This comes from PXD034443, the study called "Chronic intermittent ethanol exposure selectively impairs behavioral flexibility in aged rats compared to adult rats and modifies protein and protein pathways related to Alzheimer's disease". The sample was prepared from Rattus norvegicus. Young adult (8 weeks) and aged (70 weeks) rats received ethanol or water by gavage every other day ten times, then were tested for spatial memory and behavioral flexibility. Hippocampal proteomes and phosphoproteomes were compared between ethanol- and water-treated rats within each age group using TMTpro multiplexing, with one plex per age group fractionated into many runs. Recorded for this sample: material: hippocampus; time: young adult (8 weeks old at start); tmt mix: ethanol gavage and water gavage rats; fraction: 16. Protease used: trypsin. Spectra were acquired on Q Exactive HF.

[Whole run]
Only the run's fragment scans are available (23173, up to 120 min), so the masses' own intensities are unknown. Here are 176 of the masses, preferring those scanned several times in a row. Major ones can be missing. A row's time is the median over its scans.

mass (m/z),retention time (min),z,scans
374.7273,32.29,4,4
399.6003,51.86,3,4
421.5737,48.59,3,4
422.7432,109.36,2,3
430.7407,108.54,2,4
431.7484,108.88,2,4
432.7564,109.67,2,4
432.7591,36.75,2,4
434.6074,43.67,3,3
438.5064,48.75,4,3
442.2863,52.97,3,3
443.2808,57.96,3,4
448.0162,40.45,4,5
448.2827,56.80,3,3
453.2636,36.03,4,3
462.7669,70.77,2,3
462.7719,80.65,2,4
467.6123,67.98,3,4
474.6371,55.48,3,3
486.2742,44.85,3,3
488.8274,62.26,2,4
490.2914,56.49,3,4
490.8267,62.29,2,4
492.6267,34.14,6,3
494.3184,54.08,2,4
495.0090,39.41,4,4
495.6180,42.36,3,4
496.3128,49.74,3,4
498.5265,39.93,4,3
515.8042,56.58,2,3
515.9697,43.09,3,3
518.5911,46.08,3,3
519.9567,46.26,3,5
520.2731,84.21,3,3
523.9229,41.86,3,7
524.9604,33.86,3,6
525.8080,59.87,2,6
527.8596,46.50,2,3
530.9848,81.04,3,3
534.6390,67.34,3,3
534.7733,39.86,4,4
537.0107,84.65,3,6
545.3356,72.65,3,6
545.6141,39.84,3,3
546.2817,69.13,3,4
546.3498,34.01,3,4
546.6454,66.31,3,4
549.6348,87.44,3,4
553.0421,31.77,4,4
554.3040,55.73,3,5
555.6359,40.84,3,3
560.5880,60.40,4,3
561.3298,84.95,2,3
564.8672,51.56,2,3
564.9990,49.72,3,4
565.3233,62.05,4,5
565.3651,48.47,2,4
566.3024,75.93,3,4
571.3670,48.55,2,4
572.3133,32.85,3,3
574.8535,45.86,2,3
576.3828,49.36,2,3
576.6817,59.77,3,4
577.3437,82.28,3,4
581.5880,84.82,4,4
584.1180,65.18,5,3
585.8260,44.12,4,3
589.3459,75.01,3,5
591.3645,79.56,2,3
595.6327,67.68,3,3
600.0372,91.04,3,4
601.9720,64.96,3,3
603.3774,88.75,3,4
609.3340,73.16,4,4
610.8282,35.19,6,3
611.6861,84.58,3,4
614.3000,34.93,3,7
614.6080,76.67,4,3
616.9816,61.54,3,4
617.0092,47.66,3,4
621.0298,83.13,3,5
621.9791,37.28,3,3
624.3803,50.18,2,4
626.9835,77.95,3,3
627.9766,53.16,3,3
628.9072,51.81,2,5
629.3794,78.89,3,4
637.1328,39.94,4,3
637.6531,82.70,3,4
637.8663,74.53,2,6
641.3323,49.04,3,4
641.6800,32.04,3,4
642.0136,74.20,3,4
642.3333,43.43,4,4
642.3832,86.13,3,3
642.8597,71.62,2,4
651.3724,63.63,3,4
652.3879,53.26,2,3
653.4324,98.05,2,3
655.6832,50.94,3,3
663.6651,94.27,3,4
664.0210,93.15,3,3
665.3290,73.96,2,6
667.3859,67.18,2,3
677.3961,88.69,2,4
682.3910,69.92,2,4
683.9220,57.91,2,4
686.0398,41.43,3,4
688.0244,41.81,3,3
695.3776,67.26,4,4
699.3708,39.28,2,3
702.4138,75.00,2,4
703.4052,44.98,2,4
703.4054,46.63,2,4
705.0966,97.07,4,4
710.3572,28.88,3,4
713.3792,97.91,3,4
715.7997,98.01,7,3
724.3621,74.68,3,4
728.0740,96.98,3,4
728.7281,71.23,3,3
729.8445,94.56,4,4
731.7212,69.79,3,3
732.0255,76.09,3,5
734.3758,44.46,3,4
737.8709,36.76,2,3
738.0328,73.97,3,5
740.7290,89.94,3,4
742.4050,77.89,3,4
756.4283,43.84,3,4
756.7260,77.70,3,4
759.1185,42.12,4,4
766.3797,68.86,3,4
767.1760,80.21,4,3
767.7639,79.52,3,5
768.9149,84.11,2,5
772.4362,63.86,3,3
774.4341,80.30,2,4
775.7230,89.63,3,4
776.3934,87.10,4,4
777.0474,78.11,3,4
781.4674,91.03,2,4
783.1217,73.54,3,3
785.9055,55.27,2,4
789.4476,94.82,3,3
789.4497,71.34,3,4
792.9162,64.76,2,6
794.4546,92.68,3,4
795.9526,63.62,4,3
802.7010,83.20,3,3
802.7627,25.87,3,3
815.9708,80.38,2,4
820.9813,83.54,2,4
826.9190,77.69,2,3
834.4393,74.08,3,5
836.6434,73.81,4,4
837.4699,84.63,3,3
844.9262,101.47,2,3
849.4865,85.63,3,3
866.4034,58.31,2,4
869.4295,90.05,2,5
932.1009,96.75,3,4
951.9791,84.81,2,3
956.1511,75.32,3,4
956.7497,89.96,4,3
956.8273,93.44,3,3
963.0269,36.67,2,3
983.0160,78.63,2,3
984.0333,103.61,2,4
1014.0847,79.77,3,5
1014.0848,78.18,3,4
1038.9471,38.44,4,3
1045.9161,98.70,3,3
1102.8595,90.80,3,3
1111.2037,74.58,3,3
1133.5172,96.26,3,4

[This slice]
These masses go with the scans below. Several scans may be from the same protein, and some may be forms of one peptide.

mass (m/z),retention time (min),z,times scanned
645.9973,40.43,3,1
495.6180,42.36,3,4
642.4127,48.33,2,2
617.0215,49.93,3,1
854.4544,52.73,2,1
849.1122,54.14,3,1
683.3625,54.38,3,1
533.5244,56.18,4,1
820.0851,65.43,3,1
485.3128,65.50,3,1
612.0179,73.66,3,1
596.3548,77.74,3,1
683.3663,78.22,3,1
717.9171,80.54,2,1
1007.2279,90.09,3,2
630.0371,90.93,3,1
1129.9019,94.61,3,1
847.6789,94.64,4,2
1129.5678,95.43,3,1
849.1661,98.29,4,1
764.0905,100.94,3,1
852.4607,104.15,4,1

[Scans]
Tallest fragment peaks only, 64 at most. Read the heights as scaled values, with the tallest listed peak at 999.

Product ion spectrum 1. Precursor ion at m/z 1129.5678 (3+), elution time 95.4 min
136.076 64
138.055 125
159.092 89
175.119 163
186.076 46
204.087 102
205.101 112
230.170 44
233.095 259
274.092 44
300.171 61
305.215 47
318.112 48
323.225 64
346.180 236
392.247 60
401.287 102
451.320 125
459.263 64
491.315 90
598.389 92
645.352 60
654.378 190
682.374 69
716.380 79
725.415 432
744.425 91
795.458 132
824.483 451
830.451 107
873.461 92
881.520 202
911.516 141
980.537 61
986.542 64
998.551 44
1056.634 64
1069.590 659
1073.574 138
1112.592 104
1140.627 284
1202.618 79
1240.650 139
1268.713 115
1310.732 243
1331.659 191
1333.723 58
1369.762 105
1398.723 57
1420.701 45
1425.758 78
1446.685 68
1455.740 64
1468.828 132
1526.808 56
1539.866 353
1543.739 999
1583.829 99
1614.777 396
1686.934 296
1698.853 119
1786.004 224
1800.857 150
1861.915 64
Top hit: [TMTpro]-SVYAVSSNQNTAYNGTDGLAPVEVEDLLR
Match probability: 0.99
Other possibilities: none in contention
Identified fragments: Imm-Y = 136.08, y1 = 175.12, cleaved tag = 305.22, b1 = 392.25, y3 = 401.29, b2 = 491.32, y5 = 645.35, b3 = 654.38, b4 = 725.42, y6 = 744.43, b5 = 824.48, y7 = 873.46, b6 = 911.52, b7-H2O = 980.54, b7 = 998.55, y9 = 1069.59, b8 = 1112.59, y10 = 1140.63, b9 = 1240.65, y12 = 1310.73, y25²⁺ = 1331.66, y13 = 1425.76, b11 = 1455.74, y14 = 1526.81, y15 = 1583.83

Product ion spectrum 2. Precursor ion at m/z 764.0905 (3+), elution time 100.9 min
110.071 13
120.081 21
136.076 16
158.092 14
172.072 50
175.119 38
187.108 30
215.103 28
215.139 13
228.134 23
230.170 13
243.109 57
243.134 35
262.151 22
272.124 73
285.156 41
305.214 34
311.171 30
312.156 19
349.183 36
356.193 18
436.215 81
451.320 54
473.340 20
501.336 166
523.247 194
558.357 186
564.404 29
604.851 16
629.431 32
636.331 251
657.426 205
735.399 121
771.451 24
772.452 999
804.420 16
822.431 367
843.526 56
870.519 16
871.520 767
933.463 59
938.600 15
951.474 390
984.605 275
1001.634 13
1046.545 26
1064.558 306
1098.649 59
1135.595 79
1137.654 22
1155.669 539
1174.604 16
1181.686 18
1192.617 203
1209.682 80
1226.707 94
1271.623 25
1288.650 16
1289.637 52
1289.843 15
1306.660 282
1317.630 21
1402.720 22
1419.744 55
Top hit: [TMTpro]-PVGVDVINGALESVLSSSSR
Match probability: 0.99
Other possibilities: none in contention
Identified fragments: y1-NH3 = 158.09, internal NG = 172.07, y1 = 175.12, internal SV = 187.11, internal VD = 215.10, internal LE-CO = 215.14, internal IN = 228.13, internal NGA = 243.11, internal LE = 243.13, y2 = 262.15, internal GVD = 272.12, internal ING = 285.16, cleaved tag = 305.21, y3 = 349.18, internal INGA = 356.19, y4 = 436.22, a2 = 473.34, b2 = 501.34, y5 = 523.25, b3 = 558.36, a4 = 629.43, y6 = 636.33, b4 = 657.43, y7 = 735.40, b5 = 772.45, y8-H2O = 804.42, y8 = 822.43, a6 = 843.53, b6 = 871.52, y9-H2O = 933.46, y9 = 951.47, b7 = 984.61, y10-H2O = 1046.55, y10 = 1064.56, b8 = 1098.65, y11 = 1135.60, b9-H2O = 1137.65, b9 = 1155.67, y12-H2O = 1174.60, y12 = 1192.62, b10-NH3 = 1209.68, b10 = 1226.71, y13-H2O = 1288.65, y13-NH3 = 1289.64, y13 = 1306.66, y14-NH3 = 1402.72, y14 = 1419.74

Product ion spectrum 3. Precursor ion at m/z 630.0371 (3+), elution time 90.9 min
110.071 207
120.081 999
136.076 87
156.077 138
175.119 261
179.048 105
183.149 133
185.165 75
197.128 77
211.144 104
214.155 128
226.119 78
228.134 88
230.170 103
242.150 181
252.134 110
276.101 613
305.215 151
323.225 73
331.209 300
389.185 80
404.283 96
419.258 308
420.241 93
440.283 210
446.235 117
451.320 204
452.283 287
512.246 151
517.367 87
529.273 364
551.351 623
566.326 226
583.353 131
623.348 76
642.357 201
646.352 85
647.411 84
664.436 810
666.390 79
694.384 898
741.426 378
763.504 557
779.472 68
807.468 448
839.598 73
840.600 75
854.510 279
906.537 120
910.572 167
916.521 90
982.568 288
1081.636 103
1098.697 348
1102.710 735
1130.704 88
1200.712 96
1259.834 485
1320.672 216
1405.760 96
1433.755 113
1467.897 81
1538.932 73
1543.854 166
Top hit: [TMTpro]-NFQIVQLVIPQER
Match probability: 0.99
Other possibilities: none in contention
Identified fragments: Imm-F = 120.08, y1 = 175.12, cleaved tag = 305.22, b1 = 419.26, y4-NH3 = 512.25, y4 = 529.27, b2 = 566.33, y5 = 642.36, a3 = 666.39, b3 = 694.38, y6 = 741.43, a4 = 779.47, b4 = 807.47, y7 = 854.51, b5 = 906.54, y8 = 982.57, y9 = 1081.64

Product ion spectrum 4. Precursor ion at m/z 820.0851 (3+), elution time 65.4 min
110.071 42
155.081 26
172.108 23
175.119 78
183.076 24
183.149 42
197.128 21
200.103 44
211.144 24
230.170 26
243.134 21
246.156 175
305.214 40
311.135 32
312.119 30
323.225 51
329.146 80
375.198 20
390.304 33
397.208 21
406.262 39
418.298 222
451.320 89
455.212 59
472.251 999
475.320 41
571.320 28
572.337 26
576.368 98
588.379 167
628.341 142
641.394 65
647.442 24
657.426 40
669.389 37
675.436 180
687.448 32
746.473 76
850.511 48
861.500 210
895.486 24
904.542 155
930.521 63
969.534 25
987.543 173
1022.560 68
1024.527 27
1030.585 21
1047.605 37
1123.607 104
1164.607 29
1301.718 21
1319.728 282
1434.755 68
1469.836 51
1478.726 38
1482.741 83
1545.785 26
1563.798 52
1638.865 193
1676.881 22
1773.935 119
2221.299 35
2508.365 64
Top hit: QAEIENPLEDPVTGDYVHK[TMTpro]
Match probability: 0.99
Other possibilities: none in contention
Identified fragments: Imm-H = 110.07, a2 = 172.11, b2-NH3 = 183.08, b2 = 200.10, cleaved tag = 305.21, b3-H2O = 311.14, b3-NH3 = 312.12, b3 = 329.15, y1 = 451.32, internal PLED = 455.21, y2 = 588.38, y3 = 687.45, y4 = 850.51, y6 = 1022.56, y7 = 1123.61, y9-H2O = 1301.72, y9 = 1319.73, y10 = 1434.76, y11-H2O = 1545.79, y11 = 1563.80, y12 = 1676.88, y13 = 1773.94

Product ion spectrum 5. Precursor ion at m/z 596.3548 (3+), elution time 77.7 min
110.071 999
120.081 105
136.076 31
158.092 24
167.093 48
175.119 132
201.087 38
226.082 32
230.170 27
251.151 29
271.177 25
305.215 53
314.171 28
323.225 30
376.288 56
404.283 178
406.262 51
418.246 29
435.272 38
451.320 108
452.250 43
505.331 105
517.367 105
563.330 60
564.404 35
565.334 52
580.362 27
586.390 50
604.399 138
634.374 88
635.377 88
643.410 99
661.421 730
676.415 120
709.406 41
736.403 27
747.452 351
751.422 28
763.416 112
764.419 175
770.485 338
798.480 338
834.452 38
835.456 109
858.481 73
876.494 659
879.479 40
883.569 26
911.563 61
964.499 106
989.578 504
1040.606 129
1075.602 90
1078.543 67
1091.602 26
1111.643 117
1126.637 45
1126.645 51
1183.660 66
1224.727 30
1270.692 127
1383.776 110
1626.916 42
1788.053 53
Top hit: [TMTpro]-VISGHLEALQFLR
Match probability: 0.99
Other possibilities: none in contention
Identified fragments: Imm-H = 110.07, Imm-F = 120.08, y1-NH3 = 158.09, y1 = 175.12, internal EA = 201.09, internal HL = 251.15, y2-NH3 = 271.18, cleaved tag = 305.22, internal LEA = 314.17, a1 = 376.29, b1 = 404.28, y3-NH3 = 418.25, y3 = 435.27, b2 = 517.37, y4 = 563.33, b3-H2O = 586.39, b3 = 604.40, b4-H2O = 643.41, b4 = 661.42, y5 = 676.42, y6 = 747.45, a5 = 770.49, b5 = 798.48, y7-H2O = 858.48, y7 = 876.49, a6 = 883.57, b6 = 911.56, y8 = 989.58, b7 = 1040.61, b8 = 1111.64, y9 = 1126.64, y10 = 1183.66, b9 = 1224.73, y11 = 1270.69, y12 = 1383.78

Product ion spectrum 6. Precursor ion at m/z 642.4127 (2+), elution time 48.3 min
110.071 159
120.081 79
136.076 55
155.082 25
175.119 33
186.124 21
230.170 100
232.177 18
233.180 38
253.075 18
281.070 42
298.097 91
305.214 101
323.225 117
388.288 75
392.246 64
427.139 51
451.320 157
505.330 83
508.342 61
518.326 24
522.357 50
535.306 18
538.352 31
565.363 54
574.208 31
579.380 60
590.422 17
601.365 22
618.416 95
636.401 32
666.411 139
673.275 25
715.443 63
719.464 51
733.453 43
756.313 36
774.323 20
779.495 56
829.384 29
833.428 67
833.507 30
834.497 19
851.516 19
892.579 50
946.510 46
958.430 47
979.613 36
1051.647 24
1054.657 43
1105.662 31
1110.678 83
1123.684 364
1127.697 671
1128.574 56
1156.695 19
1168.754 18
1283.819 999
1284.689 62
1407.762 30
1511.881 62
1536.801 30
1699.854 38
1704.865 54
Top hit: [TMTpro]-SLLAGSK[TMTpro]
Match probability: 0.55
Other possibilities: none in contention
Identified fragments: cleaved tag = 305.21, b1 = 392.25, y1 = 451.32, b2 = 505.33, y2 = 538.35, a3 = 590.42, b3 = 618.42, y4 = 666.41, y5 = 779.50, b6 = 833.51, y6 = 892.58, prec = 1283.82

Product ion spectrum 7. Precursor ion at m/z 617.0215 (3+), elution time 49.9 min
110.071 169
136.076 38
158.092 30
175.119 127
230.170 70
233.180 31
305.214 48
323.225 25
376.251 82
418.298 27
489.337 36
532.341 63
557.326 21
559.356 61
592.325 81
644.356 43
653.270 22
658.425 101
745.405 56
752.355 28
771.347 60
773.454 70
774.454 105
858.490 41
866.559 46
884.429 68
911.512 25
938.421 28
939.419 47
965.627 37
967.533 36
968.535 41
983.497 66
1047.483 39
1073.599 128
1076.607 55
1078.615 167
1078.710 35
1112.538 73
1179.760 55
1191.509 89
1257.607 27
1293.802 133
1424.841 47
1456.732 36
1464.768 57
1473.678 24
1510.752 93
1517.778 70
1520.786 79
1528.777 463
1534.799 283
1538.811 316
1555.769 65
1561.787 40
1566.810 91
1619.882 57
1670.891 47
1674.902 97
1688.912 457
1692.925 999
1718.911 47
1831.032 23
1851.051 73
Top hit: [TMTpro]-K[TMTpro]EVLTNMYSR
Match probability: 0.90
Other possibilities: none in contention
Identified fragments: Imm-Y = 136.08, y1-NH3 = 158.09, y1 = 175.12, cleaved tag = 305.21, y5-NH3 = 653.27, y6 = 771.35, b2 = 866.56, y7 = 884.43, b3 = 965.63, y8 = 983.50, b4 = 1078.71, y9 = 1112.54, b5 = 1179.76, b6 = 1293.80, b7 = 1424.84

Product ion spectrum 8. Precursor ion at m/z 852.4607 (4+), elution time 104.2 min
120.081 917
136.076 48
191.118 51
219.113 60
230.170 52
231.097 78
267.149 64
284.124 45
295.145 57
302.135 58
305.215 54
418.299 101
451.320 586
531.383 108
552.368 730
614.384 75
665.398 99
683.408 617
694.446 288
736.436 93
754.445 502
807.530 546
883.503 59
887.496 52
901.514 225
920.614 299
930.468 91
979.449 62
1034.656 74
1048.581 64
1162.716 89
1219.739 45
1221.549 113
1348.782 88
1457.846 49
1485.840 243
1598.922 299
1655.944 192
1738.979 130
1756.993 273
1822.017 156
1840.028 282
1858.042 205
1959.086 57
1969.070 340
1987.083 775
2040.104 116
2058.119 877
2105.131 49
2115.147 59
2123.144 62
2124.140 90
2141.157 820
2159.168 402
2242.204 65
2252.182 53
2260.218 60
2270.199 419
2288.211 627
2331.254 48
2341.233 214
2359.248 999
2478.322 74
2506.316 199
Top hit: [TMTpro]-ILYLINQGEHLGTTEATEAFFAMTK[TMTpro]
Match probability: 0.99
Other possibilities: none in contention
Identified fragments: Imm-F = 120.08, Imm-Y = 136.08, internal AF-CO = 191.12, internal AF = 219.11, internal TE = 231.10, internal FF-CO = 267.15, internal TEA-H2O = 284.12, internal FF = 295.15, internal TEA = 302.14, cleaved tag = 305.22, b1 = 418.30, y1 = 451.32, b2 = 531.38, y2 = 552.37, y3-H2O = 665.40, y3 = 683.41, b3 = 694.45, y4-H2O = 736.44, y4 = 754.45, b4 = 807.53, y5-H2O = 883.50, y5 = 901.51, b5 = 920.61, b6 = 1034.66, y6 = 1048.58, b7 = 1162.72, b8 = 1219.74, b9 = 1348.78, a10 = 1457.85, b10 = 1485.84, b11 = 1598.92, b12 = 1655.94, b13-H2O = 1738.98, b13 = 1756.99, b14-H2O = 1840.03, b14 = 1858.04, a15 = 1959.09, b15-H2O = 1969.07, b15 = 1987.08, b16-H2O = 2040.10, b16 = 2058.12, b17-H2O = 2141.16, b17 = 2159.17, a18 = 2260.22, b18-H2O = 2270.20, b18 = 2288.21, a19 = 2331.25, b19-H2O = 2341.23, b19 = 2359.25, a20 = 2478.32, b20 = 2506.32

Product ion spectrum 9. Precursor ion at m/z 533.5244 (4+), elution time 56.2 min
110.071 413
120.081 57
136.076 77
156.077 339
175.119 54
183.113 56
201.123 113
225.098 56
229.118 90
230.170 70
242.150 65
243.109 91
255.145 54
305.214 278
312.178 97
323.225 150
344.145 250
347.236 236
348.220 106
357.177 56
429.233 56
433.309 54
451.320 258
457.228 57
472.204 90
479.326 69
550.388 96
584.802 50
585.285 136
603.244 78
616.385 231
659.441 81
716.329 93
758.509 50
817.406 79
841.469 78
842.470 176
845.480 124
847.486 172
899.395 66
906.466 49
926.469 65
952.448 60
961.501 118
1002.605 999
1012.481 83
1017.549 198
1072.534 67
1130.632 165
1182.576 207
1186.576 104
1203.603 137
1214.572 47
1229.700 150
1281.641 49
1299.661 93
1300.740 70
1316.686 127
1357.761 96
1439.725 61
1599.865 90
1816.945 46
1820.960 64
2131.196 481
Top hit: [TMTpro]-IDDLQMVLNQTEDHR
Match probability: 0.90
Other possibilities: none in contention
Identified fragments: Imm-H = 110.07, y1 = 175.12, cleaved tag = 305.21, y2 = 312.18, y7 = 899.40, y8 = 1012.48

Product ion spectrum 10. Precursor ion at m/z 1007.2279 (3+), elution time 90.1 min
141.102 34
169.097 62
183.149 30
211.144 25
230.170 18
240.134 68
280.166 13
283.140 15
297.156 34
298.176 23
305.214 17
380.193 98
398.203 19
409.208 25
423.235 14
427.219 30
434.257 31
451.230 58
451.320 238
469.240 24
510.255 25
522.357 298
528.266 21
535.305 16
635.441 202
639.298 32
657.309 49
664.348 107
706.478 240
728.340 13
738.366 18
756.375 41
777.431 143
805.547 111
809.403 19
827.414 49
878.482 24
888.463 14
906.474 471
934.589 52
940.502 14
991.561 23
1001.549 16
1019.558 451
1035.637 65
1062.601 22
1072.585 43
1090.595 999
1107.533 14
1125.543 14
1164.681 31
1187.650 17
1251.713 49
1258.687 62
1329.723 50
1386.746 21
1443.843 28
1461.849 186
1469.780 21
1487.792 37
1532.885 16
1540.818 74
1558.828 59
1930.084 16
Top hit: [TMTpro]-ETELELAPAAGTAPLSETEVALAK[TMTpro]
Match probability: 0.99
Other possibilities: none in contention
Identified fragments: internal AP-CO = 141.10, internal AP = 169.10, internal PL-CO = 183.15, internal PL = 211.14, internal APA = 240.13, internal PLS-H2O = 280.17, internal PAAG = 297.16, internal PLS = 298.18, cleaved tag = 305.21, internal PAAGT = 398.20, internal PLSE = 427.22, b1 = 434.26, y1 = 451.32, internal PAAGTA = 469.24, y2 = 522.36, internal PLSET = 528.27, b2 = 535.31, y3 = 635.44, internal PLSETE = 657.31, b3 = 664.35, y4 = 706.48, b4 = 777.43, y5 = 805.55, a5 = 878.48, b5-H2O = 888.46, b5 = 906.47, y6 = 934.59, a6 = 991.56, prec-NH3³⁺ = 1001.55, b6 = 1019.56, y7 = 1035.64, a7 = 1062.60, b7-H2O = 1072.59, b7 = 1090.60, y8 = 1164.68, b8 = 1187.65, y9 = 1251.71, b9 = 1258.69, b10 = 1329.72, b11 = 1386.75, y11-H2O = 1443.84, y11 = 1461.85, b12-H2O = 1469.78, b12 = 1487.79, y12 = 1532.89, b13-H2O = 1540.82, b13 = 1558.83, y17 = 1930.08

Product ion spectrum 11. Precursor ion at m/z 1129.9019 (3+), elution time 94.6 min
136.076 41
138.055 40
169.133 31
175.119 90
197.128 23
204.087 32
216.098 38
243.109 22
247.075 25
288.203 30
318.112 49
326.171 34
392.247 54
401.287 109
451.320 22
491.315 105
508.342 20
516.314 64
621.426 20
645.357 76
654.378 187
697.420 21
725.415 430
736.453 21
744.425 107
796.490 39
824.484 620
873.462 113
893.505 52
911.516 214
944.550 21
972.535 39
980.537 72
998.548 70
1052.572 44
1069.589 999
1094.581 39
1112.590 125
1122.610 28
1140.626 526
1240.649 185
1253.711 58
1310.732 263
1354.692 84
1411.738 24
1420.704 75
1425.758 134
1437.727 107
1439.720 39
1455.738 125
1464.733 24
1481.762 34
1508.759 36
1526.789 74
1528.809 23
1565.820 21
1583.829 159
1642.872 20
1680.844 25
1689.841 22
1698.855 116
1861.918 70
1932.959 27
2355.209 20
Relative to scan 1, the neutral mass is about 1.00 Da heavier. The peaks in common include scan 1's y5, y6, y7, y9, y10, y12, y13 and y15.
Top hit: [TMTpro]-SVYAVSSNQNTAYN[Deamidated]GTDGLAPVEVEDLLR
Match probability: 0.90
Other possibilities: none in contention
Identified fragments: Imm-Y = 136.08, internal PV-CO = 169.13, y1 = 175.12, internal PV = 197.13, internal NT = 216.10, internal NQ = 243.11, y2 = 288.20, internal PVE = 326.17, b1 = 392.25, y3 = 401.29, b2 = 491.32, y4 = 516.31, y5 = 645.36, b3 = 654.38, a4 = 697.42, b4 = 725.42, y6 = 744.43, a5 = 796.49, b5 = 824.48, y7 = 873.46, b6-H2O = 893.51, b6 = 911.52, y8 = 972.54, b7-H2O = 980.54, b7 = 998.55, y9-NH3 = 1052.57, y9 = 1069.59, b8-H2O = 1094.58, b8 = 1112.59, y10-H2O = 1122.61, y10 = 1140.63, b9 = 1240.65, y11 = 1253.71, y12 = 1310.73, b10 = 1354.69, y13 = 1425.76, b11-H2O = 1437.73, b11 = 1455.74, b12-H2O = 1508.76, b12 = 1526.79, y15-H2O = 1565.82, y15 = 1583.83, y16-H2O = 1680.84, b13 = 1689.84, y16 = 1698.86, y18 = 1932.96

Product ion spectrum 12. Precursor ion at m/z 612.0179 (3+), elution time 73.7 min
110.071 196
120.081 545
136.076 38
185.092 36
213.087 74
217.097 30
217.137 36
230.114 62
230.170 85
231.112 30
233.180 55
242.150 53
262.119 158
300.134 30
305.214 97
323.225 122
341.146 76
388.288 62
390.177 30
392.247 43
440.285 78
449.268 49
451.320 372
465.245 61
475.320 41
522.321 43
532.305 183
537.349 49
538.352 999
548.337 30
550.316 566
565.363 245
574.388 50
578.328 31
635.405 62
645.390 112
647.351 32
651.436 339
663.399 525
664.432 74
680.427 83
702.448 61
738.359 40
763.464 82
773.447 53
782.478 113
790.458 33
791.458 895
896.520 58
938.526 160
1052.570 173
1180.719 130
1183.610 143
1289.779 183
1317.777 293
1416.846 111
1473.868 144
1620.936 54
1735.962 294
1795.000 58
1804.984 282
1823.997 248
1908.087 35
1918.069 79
Top hit: [TMTpro]-SGTLQFNMISK[TMTpro]
Match probability: 0.99
Other possibilities: none in contention
Identified fragments: Imm-F = 120.08, internal LQ = 242.15, internal FN = 262.12, cleaved tag = 305.21, internal QFN = 390.18, b1 = 392.25, b2 = 449.27, y1 = 451.32, a3 = 522.32, b3-H2O = 532.31, y2 = 538.35, b3 = 550.32, a4 = 635.41, b4-H2O = 645.39, y3 = 651.44, b4 = 663.40, a5 = 763.46, b5-H2O = 773.45, y4 = 782.48, b5 = 791.46, y5 = 896.52, b6 = 938.53, b7 = 1052.57, b8 = 1183.61

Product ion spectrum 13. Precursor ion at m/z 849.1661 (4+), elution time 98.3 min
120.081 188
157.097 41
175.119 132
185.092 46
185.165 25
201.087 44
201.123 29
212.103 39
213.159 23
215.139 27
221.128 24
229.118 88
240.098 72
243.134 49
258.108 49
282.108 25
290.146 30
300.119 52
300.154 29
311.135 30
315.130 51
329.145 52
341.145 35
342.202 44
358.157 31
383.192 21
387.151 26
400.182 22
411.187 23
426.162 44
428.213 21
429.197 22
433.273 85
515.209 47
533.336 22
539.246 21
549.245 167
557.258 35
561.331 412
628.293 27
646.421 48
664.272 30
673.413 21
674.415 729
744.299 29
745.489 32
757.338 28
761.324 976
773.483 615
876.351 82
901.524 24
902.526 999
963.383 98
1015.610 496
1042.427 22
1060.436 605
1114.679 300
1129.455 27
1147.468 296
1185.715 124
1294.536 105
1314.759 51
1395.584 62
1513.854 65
Top hit: [TMTpro]-QQLVELVAEQADLEQTFSPSDPDC[Carbamidomethyl]VDR
Match probability: 0.99
Other possibilities: none in contention
Identified fragments: Imm-F = 120.08, internal SP-CO = 157.10, y1 = 175.12, internal SP = 185.09, internal LV-CO = 185.17, internal AE = 201.09, internal VE-CO = 201.12, internal LV = 213.16, internal EL-CO = 215.14, internal VE = 229.12, internal EQ-H2O = 240.10, internal EL = 243.13, internal EQ = 258.11, internal PSD-H2O = 282.11, y2 = 290.15, internal PSD = 300.12, internal VAE = 300.15, internal AEQ-H2O = 311.14, internal QAD = 315.13, internal AEQ = 329.15, internal LVE = 342.20, internal SPSD = 387.15, internal AEQA = 400.18, internal VAEQ = 428.21, internal ADLE = 429.20, b1 = 433.27, a2 = 533.34, y4 = 549.25, b2 = 561.33, a3 = 646.42, y5 = 664.27, b3 = 674.42, y6-NH3 = 744.30, a4 = 745.49, y6 = 761.32, b4 = 773.48, y7 = 876.35, b5 = 902.53, y8 = 963.38, b6 = 1015.61, y9-H2O = 1042.43, y9 = 1060.44, b7 = 1114.68, y10-H2O = 1129.46, y10 = 1147.47, b8 = 1185.72, y11 = 1294.54, b9 = 1314.76, y12 = 1395.58, b11 = 1513.85

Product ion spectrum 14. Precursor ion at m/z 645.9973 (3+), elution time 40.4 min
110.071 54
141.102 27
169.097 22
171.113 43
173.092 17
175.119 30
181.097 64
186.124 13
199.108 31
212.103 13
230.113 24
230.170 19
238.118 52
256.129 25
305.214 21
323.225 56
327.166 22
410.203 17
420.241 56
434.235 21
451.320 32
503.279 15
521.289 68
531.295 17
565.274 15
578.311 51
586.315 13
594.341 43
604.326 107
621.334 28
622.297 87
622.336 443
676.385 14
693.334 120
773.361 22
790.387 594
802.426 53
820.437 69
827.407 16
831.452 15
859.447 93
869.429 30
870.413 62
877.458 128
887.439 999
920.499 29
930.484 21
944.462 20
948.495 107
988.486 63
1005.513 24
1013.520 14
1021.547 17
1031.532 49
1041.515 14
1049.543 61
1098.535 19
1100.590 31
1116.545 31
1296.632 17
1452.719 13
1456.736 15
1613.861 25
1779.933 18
Top hit: [TMTpro]-N[Deamidated]TTPTGATPPAGMASTR
Match probability: 0.99
Other possibilities: none in contention
Identified fragments: internal PA-CO = 141.10, internal PA = 169.10, internal TP-CO = 171.11, internal AT = 173.09, y1 = 175.12, internal TP-H2O = 181.10, internal TP = 199.11, internal TGA-H2O = 212.10, internal TGA = 230.11, internal PTG-H2O = 238.12, internal PTG = 256.13, cleaved tag = 305.21, internal PTGA = 327.17, b1 = 420.24, y4 = 434.24, b2-H2O = 503.28, b2 = 521.29, y5 = 565.27, a3 = 594.34, b3-H2O = 604.33, y6 = 622.30, b3 = 622.34, y7 = 693.33, y8-NH3 = 773.36, y8 = 790.39, b5-H2O = 802.43, b5 = 820.44, b6-H2O = 859.45, y9-H2O = 869.43, y9-NH3 = 870.41, b6 = 877.46, y9 = 887.44, a7 = 920.50, b7-H2O = 930.48, b7 = 948.50, y10 = 988.49, a8 = 1021.55, b8-H2O = 1031.53, y11-H2O = 1041.52, b8 = 1049.54, y12-H2O = 1098.54, y12 = 1116.55, y14-H2O = 1296.63

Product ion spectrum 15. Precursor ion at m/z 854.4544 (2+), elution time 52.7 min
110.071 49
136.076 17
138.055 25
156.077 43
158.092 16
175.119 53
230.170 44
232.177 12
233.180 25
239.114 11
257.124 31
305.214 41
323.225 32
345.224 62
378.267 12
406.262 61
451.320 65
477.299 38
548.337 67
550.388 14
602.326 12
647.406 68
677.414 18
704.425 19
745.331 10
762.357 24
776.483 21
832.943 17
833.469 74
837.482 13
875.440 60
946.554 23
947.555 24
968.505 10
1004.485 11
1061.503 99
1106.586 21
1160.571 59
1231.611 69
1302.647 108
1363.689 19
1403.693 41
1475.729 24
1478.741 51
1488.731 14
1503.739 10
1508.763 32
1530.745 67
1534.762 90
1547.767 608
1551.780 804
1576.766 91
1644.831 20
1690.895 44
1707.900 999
Top hit: [TMTpro]-TAAVGEIC[Carbamidomethyl]QEGLR
Match probability: 0.99
Other possibilities: none in contention
Identified fragments: y1-NH3 = 158.09, y1 = 175.12, cleaved tag = 305.21, y3 = 345.22, a1 = 378.27, b1 = 406.26, b2 = 477.30, b3 = 548.34, y5 = 602.33, b4 = 647.41, b5 = 704.43, y6-NH3 = 745.33, y6 = 762.36, b6 = 833.47, y7 = 875.44, b7 = 946.55, b7 isotope = 947.56, y8 = 1004.49, y9 = 1061.50, b8 = 1106.59, y10 = 1160.57, y11 = 1231.61, y12 = 1302.65, b10 = 1363.69, prec = 1707.90

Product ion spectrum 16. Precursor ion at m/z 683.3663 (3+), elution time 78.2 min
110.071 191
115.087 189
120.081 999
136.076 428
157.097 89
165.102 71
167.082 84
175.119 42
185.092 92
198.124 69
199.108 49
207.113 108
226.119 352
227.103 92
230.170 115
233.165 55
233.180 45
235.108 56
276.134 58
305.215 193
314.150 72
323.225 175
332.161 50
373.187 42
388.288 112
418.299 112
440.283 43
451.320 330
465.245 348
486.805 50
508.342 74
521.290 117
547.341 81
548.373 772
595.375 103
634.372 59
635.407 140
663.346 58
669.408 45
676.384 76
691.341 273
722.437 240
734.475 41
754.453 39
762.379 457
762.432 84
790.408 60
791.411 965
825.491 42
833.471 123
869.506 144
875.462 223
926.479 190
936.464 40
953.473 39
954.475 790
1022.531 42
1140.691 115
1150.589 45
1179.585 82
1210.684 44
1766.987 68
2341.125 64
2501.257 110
Top hit: [TMTpro]-LEEDYPQFSSPK[TMTpro]
Match probability: 0.99
Other possibilities: none in contention
Identified fragments: Imm-F = 120.08, Imm-Y = 136.08, internal SP-CO = 157.10, internal SP-H2O = 167.08, internal SP = 185.09, internal PQ-CO = 198.12, internal FS-CO = 207.11, internal PQ = 226.12, internal FS = 235.11, internal QF = 276.13, cleaved tag = 305.22, internal PQF = 373.19, b1 = 418.30, y1 = 451.32, b2 = 547.34, y2 = 548.37, y3 = 635.41, b3 = 676.38, y4 = 722.44, b4 = 791.41, y5 = 869.51, a5 = 926.48, b5-H2O = 936.46, b5 = 954.48, b7 = 1179.59

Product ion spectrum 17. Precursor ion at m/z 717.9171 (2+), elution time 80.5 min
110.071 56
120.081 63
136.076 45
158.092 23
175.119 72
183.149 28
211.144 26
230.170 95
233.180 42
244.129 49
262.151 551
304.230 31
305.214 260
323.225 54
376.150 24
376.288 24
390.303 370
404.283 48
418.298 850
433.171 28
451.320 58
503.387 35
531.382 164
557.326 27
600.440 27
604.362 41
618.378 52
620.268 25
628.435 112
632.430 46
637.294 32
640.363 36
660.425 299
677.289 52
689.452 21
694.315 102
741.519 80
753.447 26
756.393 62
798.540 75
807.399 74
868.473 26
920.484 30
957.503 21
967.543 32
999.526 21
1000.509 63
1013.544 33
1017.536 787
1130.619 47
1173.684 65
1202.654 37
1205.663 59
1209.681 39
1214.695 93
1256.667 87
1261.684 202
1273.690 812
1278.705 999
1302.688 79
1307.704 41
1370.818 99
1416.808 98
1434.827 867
Top hit: [TMTpro]-LPLLGPYDSR
Match probability: 0.99
Other possibilities: none in contention
Identified fragments: Imm-Y = 136.08, y1-NH3 = 158.09, y1 = 175.12, y2 = 262.15, cleaved tag = 305.21, internal PYD = 376.15, a1 = 390.30, b1 = 418.30, internal GPYD = 433.17, a3 = 600.44, y5-NH3 = 620.27, b3 = 628.44, y5 = 637.29, y6-NH3 = 677.29, y6 = 694.32, b4 = 741.52, b5 = 798.54, y7 = 807.40, y8 = 920.48, y9-H2O = 999.53, y9-NH3 = 1000.51, y9 = 1017.54, b8 = 1173.68, prec = 1434.83

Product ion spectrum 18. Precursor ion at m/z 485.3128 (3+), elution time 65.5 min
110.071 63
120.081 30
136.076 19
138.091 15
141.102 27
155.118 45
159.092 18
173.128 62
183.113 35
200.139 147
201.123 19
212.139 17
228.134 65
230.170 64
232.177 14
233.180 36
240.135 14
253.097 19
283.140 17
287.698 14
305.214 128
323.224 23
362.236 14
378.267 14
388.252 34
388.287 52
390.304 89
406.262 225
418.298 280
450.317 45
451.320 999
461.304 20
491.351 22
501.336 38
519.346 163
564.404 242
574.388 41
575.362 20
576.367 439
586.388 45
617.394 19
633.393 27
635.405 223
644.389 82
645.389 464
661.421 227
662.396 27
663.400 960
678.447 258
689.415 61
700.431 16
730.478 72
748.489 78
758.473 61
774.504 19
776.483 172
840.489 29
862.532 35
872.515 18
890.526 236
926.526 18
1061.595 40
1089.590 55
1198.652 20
Top hit: [TMTpro]-TLGSINIK[TMTpro]
Match probability: 0.99
Other possibilities: none in contention
Identified fragments: internal SI-CO = 173.13, internal SI-H2O = 183.11, internal IN-CO = 200.14, internal SI = 201.12, internal IN = 228.13, cleaved tag = 305.21, a1 = 378.27, b1 = 406.26, y1 = 451.32, a2 = 491.35, b2-H2O = 501.34, b2 = 519.35, y2 = 564.40, b3 = 576.37, a4 = 635.41, b4-H2O = 645.39, y3-NH3 = 661.42, b4 = 663.40, y3 = 678.45, a5 = 748.49, b5-H2O = 758.47, y4-NH3 = 774.50, b5 = 776.48, a6 = 862.53, b6-H2O = 872.52, b6 = 890.53

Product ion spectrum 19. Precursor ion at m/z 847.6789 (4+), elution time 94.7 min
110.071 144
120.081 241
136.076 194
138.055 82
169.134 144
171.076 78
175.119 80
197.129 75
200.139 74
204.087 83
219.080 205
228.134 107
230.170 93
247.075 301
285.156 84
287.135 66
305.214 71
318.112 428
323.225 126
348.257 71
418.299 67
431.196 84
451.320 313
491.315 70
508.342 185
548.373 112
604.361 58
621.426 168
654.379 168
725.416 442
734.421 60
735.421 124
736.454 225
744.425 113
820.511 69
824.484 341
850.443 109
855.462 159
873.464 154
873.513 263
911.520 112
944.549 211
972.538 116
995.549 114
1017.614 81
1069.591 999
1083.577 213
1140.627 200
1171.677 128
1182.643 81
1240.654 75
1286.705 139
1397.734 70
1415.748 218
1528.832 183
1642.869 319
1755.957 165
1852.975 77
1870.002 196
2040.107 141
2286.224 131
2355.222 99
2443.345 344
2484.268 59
Same neutral mass as scan 11, in a different charge state and at about the same time. Recurring here: that scan's b6, b9, y1, y6, y7, y8, y9 and y10.
Top hit: [TMTpro]-SVYAVSSNQNTAYN[Deamidated]GTDGLAPVEVEDLLR
Match probability: 0.70
Other possibilities: [TMTpro]-SVYAVSSNQN[Deamidated]TAYNGTDGLAPVEVEDLLR, probability 0.10
Identified fragments, assuming the first: Imm-Y = 136.08, y1 = 175.12, internal NTA = 287.14, cleaved tag = 305.21, b2 = 491.32, b3 = 654.38, b4 = 725.42, y6 = 744.43, b5 = 824.48, y7-H2O = 855.46, y7 = 873.46, b6 = 911.52, y8 = 972.54, y9 = 1069.59, y10 = 1140.63, b9 = 1240.65

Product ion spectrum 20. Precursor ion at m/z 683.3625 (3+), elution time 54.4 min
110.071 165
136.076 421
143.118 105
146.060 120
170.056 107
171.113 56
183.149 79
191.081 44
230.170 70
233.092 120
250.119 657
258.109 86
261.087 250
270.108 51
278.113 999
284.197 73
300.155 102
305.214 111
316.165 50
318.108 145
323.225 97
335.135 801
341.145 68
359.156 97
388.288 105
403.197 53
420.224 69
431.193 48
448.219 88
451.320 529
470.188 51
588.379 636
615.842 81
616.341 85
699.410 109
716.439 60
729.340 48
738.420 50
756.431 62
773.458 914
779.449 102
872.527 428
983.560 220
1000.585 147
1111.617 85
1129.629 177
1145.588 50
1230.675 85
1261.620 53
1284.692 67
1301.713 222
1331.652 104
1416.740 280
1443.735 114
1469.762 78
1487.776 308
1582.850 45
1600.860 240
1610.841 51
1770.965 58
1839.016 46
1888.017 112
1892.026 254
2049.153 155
Top hit: NYGILADATEQVGQHK[TMTpro]
Match probability: 0.99
Other possibilities: none in contention
Identified fragments: Imm-H = 110.07, Imm-Y = 136.08, internal GI-CO = 143.12, internal GI = 171.11, a2 = 250.12, internal EQ = 258.11, b2-NH3 = 261.09, b2 = 278.11, internal GIL = 284.20, internal LAD = 300.16, cleaved tag = 305.21, b3-NH3 = 318.11, b3 = 335.14, internal TEQ-H2O = 341.15, internal TEQ = 359.16, a4 = 420.22, b4-NH3 = 431.19, b4 = 448.22, y1 = 451.32, y2 = 588.38, y8²⁺ = 615.84, y8²⁺ isotope = 616.34, y3-NH3 = 699.41, y3 = 716.44, y4-NH3 = 756.43, y4 = 773.46, y5 = 872.53, y6-NH3 = 983.56, y6 = 1000.59, y7-H2O = 1111.62, y7 = 1129.63, y8 = 1230.68, y9-NH3 = 1284.69, y9 = 1301.71, y10 = 1416.74, y11-H2O = 1469.76, y11 = 1487.78, y12-H2O = 1582.85, y12 = 1600.86, y14 = 1770.97

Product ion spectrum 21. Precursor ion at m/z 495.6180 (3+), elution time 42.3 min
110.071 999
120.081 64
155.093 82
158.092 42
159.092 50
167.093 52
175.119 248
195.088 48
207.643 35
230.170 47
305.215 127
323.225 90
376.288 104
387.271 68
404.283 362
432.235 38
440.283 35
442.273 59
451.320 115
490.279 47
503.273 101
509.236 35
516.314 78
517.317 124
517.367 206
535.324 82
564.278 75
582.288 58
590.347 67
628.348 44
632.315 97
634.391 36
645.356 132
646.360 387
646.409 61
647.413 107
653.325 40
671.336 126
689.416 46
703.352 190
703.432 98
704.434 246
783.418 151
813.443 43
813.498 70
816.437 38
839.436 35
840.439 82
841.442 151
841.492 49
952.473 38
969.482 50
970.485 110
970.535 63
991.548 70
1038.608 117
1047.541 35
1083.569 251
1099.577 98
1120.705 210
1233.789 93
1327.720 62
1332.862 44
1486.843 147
Top hit: [TMTpro]-VLEGHEELVR
Match probability: 0.99
Other possibilities: none in contention
Identified fragments: Imm-H = 110.07, y1-NH3 = 158.09, y1 = 175.12, cleaved tag = 305.22, a1 = 376.29, y3 = 387.27, b1 = 404.28, internal HEEL = 509.24, y4 = 516.31, b2 = 517.37, y5 = 645.36, b3 = 646.41, b4 = 703.43, y7 = 839.44

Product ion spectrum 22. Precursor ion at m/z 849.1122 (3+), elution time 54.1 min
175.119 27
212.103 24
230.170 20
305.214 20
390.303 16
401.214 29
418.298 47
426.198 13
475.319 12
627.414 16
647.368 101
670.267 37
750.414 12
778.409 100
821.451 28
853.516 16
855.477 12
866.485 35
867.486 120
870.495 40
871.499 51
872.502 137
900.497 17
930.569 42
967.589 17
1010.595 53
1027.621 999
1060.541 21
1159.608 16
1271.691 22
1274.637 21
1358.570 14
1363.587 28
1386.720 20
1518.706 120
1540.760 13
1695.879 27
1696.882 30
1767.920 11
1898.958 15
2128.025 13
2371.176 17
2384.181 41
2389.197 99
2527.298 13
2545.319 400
Top hit: [TMTpro]-LGGDMAPNVDEDPPK[TMTpro]PER
Match probability: 0.99
Other possibilities: none in contention
Identified fragments: y1 = 175.12, internal PN = 212.10, cleaved tag = 305.21, a1 = 390.30, y3 = 401.21, b1 = 418.30, internal PNVD = 426.20, b2 = 475.32, internal PPK[TMTpro] = 627.41, b4 = 647.37, internal PNVDED = 670.27, a5 = 750.41, b5 = 778.41, internal PPK[TMTpro]PE = 853.52, y5 = 930.57, y6-NH3 = 1010.60, y6 = 1027.62, b8 = 1060.54, b9 = 1159.61, y8 = 1271.69, b10 = 1274.64, y9 = 1386.72, b12 = 1518.71, y12 = 1696.88, y13 = 1767.92, y14 = 1898.96, y17 = 2128.03, prec = 2545.32

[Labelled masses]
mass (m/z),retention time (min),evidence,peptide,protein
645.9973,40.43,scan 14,[TMTpro]-N[Deamidated]TTPTGATPPAGMASTR,Map4
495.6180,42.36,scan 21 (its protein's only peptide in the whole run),[TMTpro]-VLEGHEELVR,Btrc (rests on one peptide)
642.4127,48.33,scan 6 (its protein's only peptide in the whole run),[TMTpro]-SLLAGSK[TMTpro] (uncertain),"Mfsd13a, if the peptide is right (rests on one peptide)"
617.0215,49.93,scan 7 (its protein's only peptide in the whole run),[TMTpro]-K[TMTpro]EVLTNMYSR,Dis3l2 (rests on one peptide)
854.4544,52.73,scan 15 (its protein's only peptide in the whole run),[TMTpro]-TAAVGEIC[Carbamidomethyl]QEGLR,Trmt1 (rests on one peptide)
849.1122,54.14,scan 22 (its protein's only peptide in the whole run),[TMTpro]-LGGDMAPNVDEDPPK[TMTpro]PER,Lmtk3 (rests on one peptide)
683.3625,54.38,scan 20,NYGILADATEQVGQHK[TMTpro],Api5
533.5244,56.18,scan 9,[TMTpro]-IDDLQMVLNQTEDHR,Atp6v0a1
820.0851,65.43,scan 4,QAEIENPLEDPVTGDYVHK[TMTpro],Atp6v0a1
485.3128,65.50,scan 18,[TMTpro]-TLGSINIK[TMTpro],Mcat
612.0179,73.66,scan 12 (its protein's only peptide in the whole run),[TMTpro]-SGTLQFNMISK[TMTpro],Jam2 (rests on one peptide)
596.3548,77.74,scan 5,[TMTpro]-VISGHLEALQFLR,Mcat
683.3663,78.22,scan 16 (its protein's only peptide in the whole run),[TMTpro]-LEEDYPQFSSPK[TMTpro],Serpinf2 (rests on one peptide)
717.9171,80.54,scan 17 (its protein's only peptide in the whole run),[TMTpro]-LPLLGPYDSR,Hdac5 (rests on one peptide)
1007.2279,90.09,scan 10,[TMTpro]-ETELELAPAAGTAPLSETEVALAK[TMTpro],Map4
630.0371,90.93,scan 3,[TMTpro]-NFQIVQLVIPQER,Mtmr7
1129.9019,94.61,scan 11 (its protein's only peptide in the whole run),[TMTpro]-SVYAVSSNQNTAYN[Deamidated]GTDGLAPVEVEDLLR,Palmd (rests on one peptide)
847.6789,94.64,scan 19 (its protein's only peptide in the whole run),[TMTpro]-SVYAVSSNQNTAYN[Deamidated]GTDGLAPVEVEDLLR (uncertain),Palmd (rests on one peptide)
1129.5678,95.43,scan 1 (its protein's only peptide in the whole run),[TMTpro]-SVYAVSSNQNTAYNGTDGLAPVEVEDLLR,Palmd (rests on one peptide)
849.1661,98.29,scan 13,[TMTpro]-QQLVELVAEQADLEQTFSPSDPDC[Carbamidomethyl]VDR,Api5
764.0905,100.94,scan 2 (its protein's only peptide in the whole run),[TMTpro]-PVGVDVINGALESVLSSSSR,Apbb1 (rests on one peptide)
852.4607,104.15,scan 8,[TMTpro]-ILYLINQGEHLGTTEATEAFFAMTK[TMTpro],Copg1

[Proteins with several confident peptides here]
- Scans 4 and 9: 2 peptides of V-type proton ATPase 116 kDa subunit a 1 (Atp6v0a1, P25286). These scans cover residues 199-217 and 265-279 of its 838 residues.
- Scans 5 and 18: 2 peptides of Malonyl-CoA-acyl carrier protein transacylase (Mcat, D3ZPF2). These scans cover residues 234-246 and 281-288 of its 352 residues.
- Scans 10 and 14: 2 peptides of Microtubule-associated protein 4 (Map4, Q5M7W5). These scans cover residues 376-399 and 846-862 of its 1057 residues.
- Scans 13 and 20: 2 peptides of Apoptosis inhibitor 5 (Api5, B1WC49). These scans cover residues 10-25 and 211-237 of its 524 residues.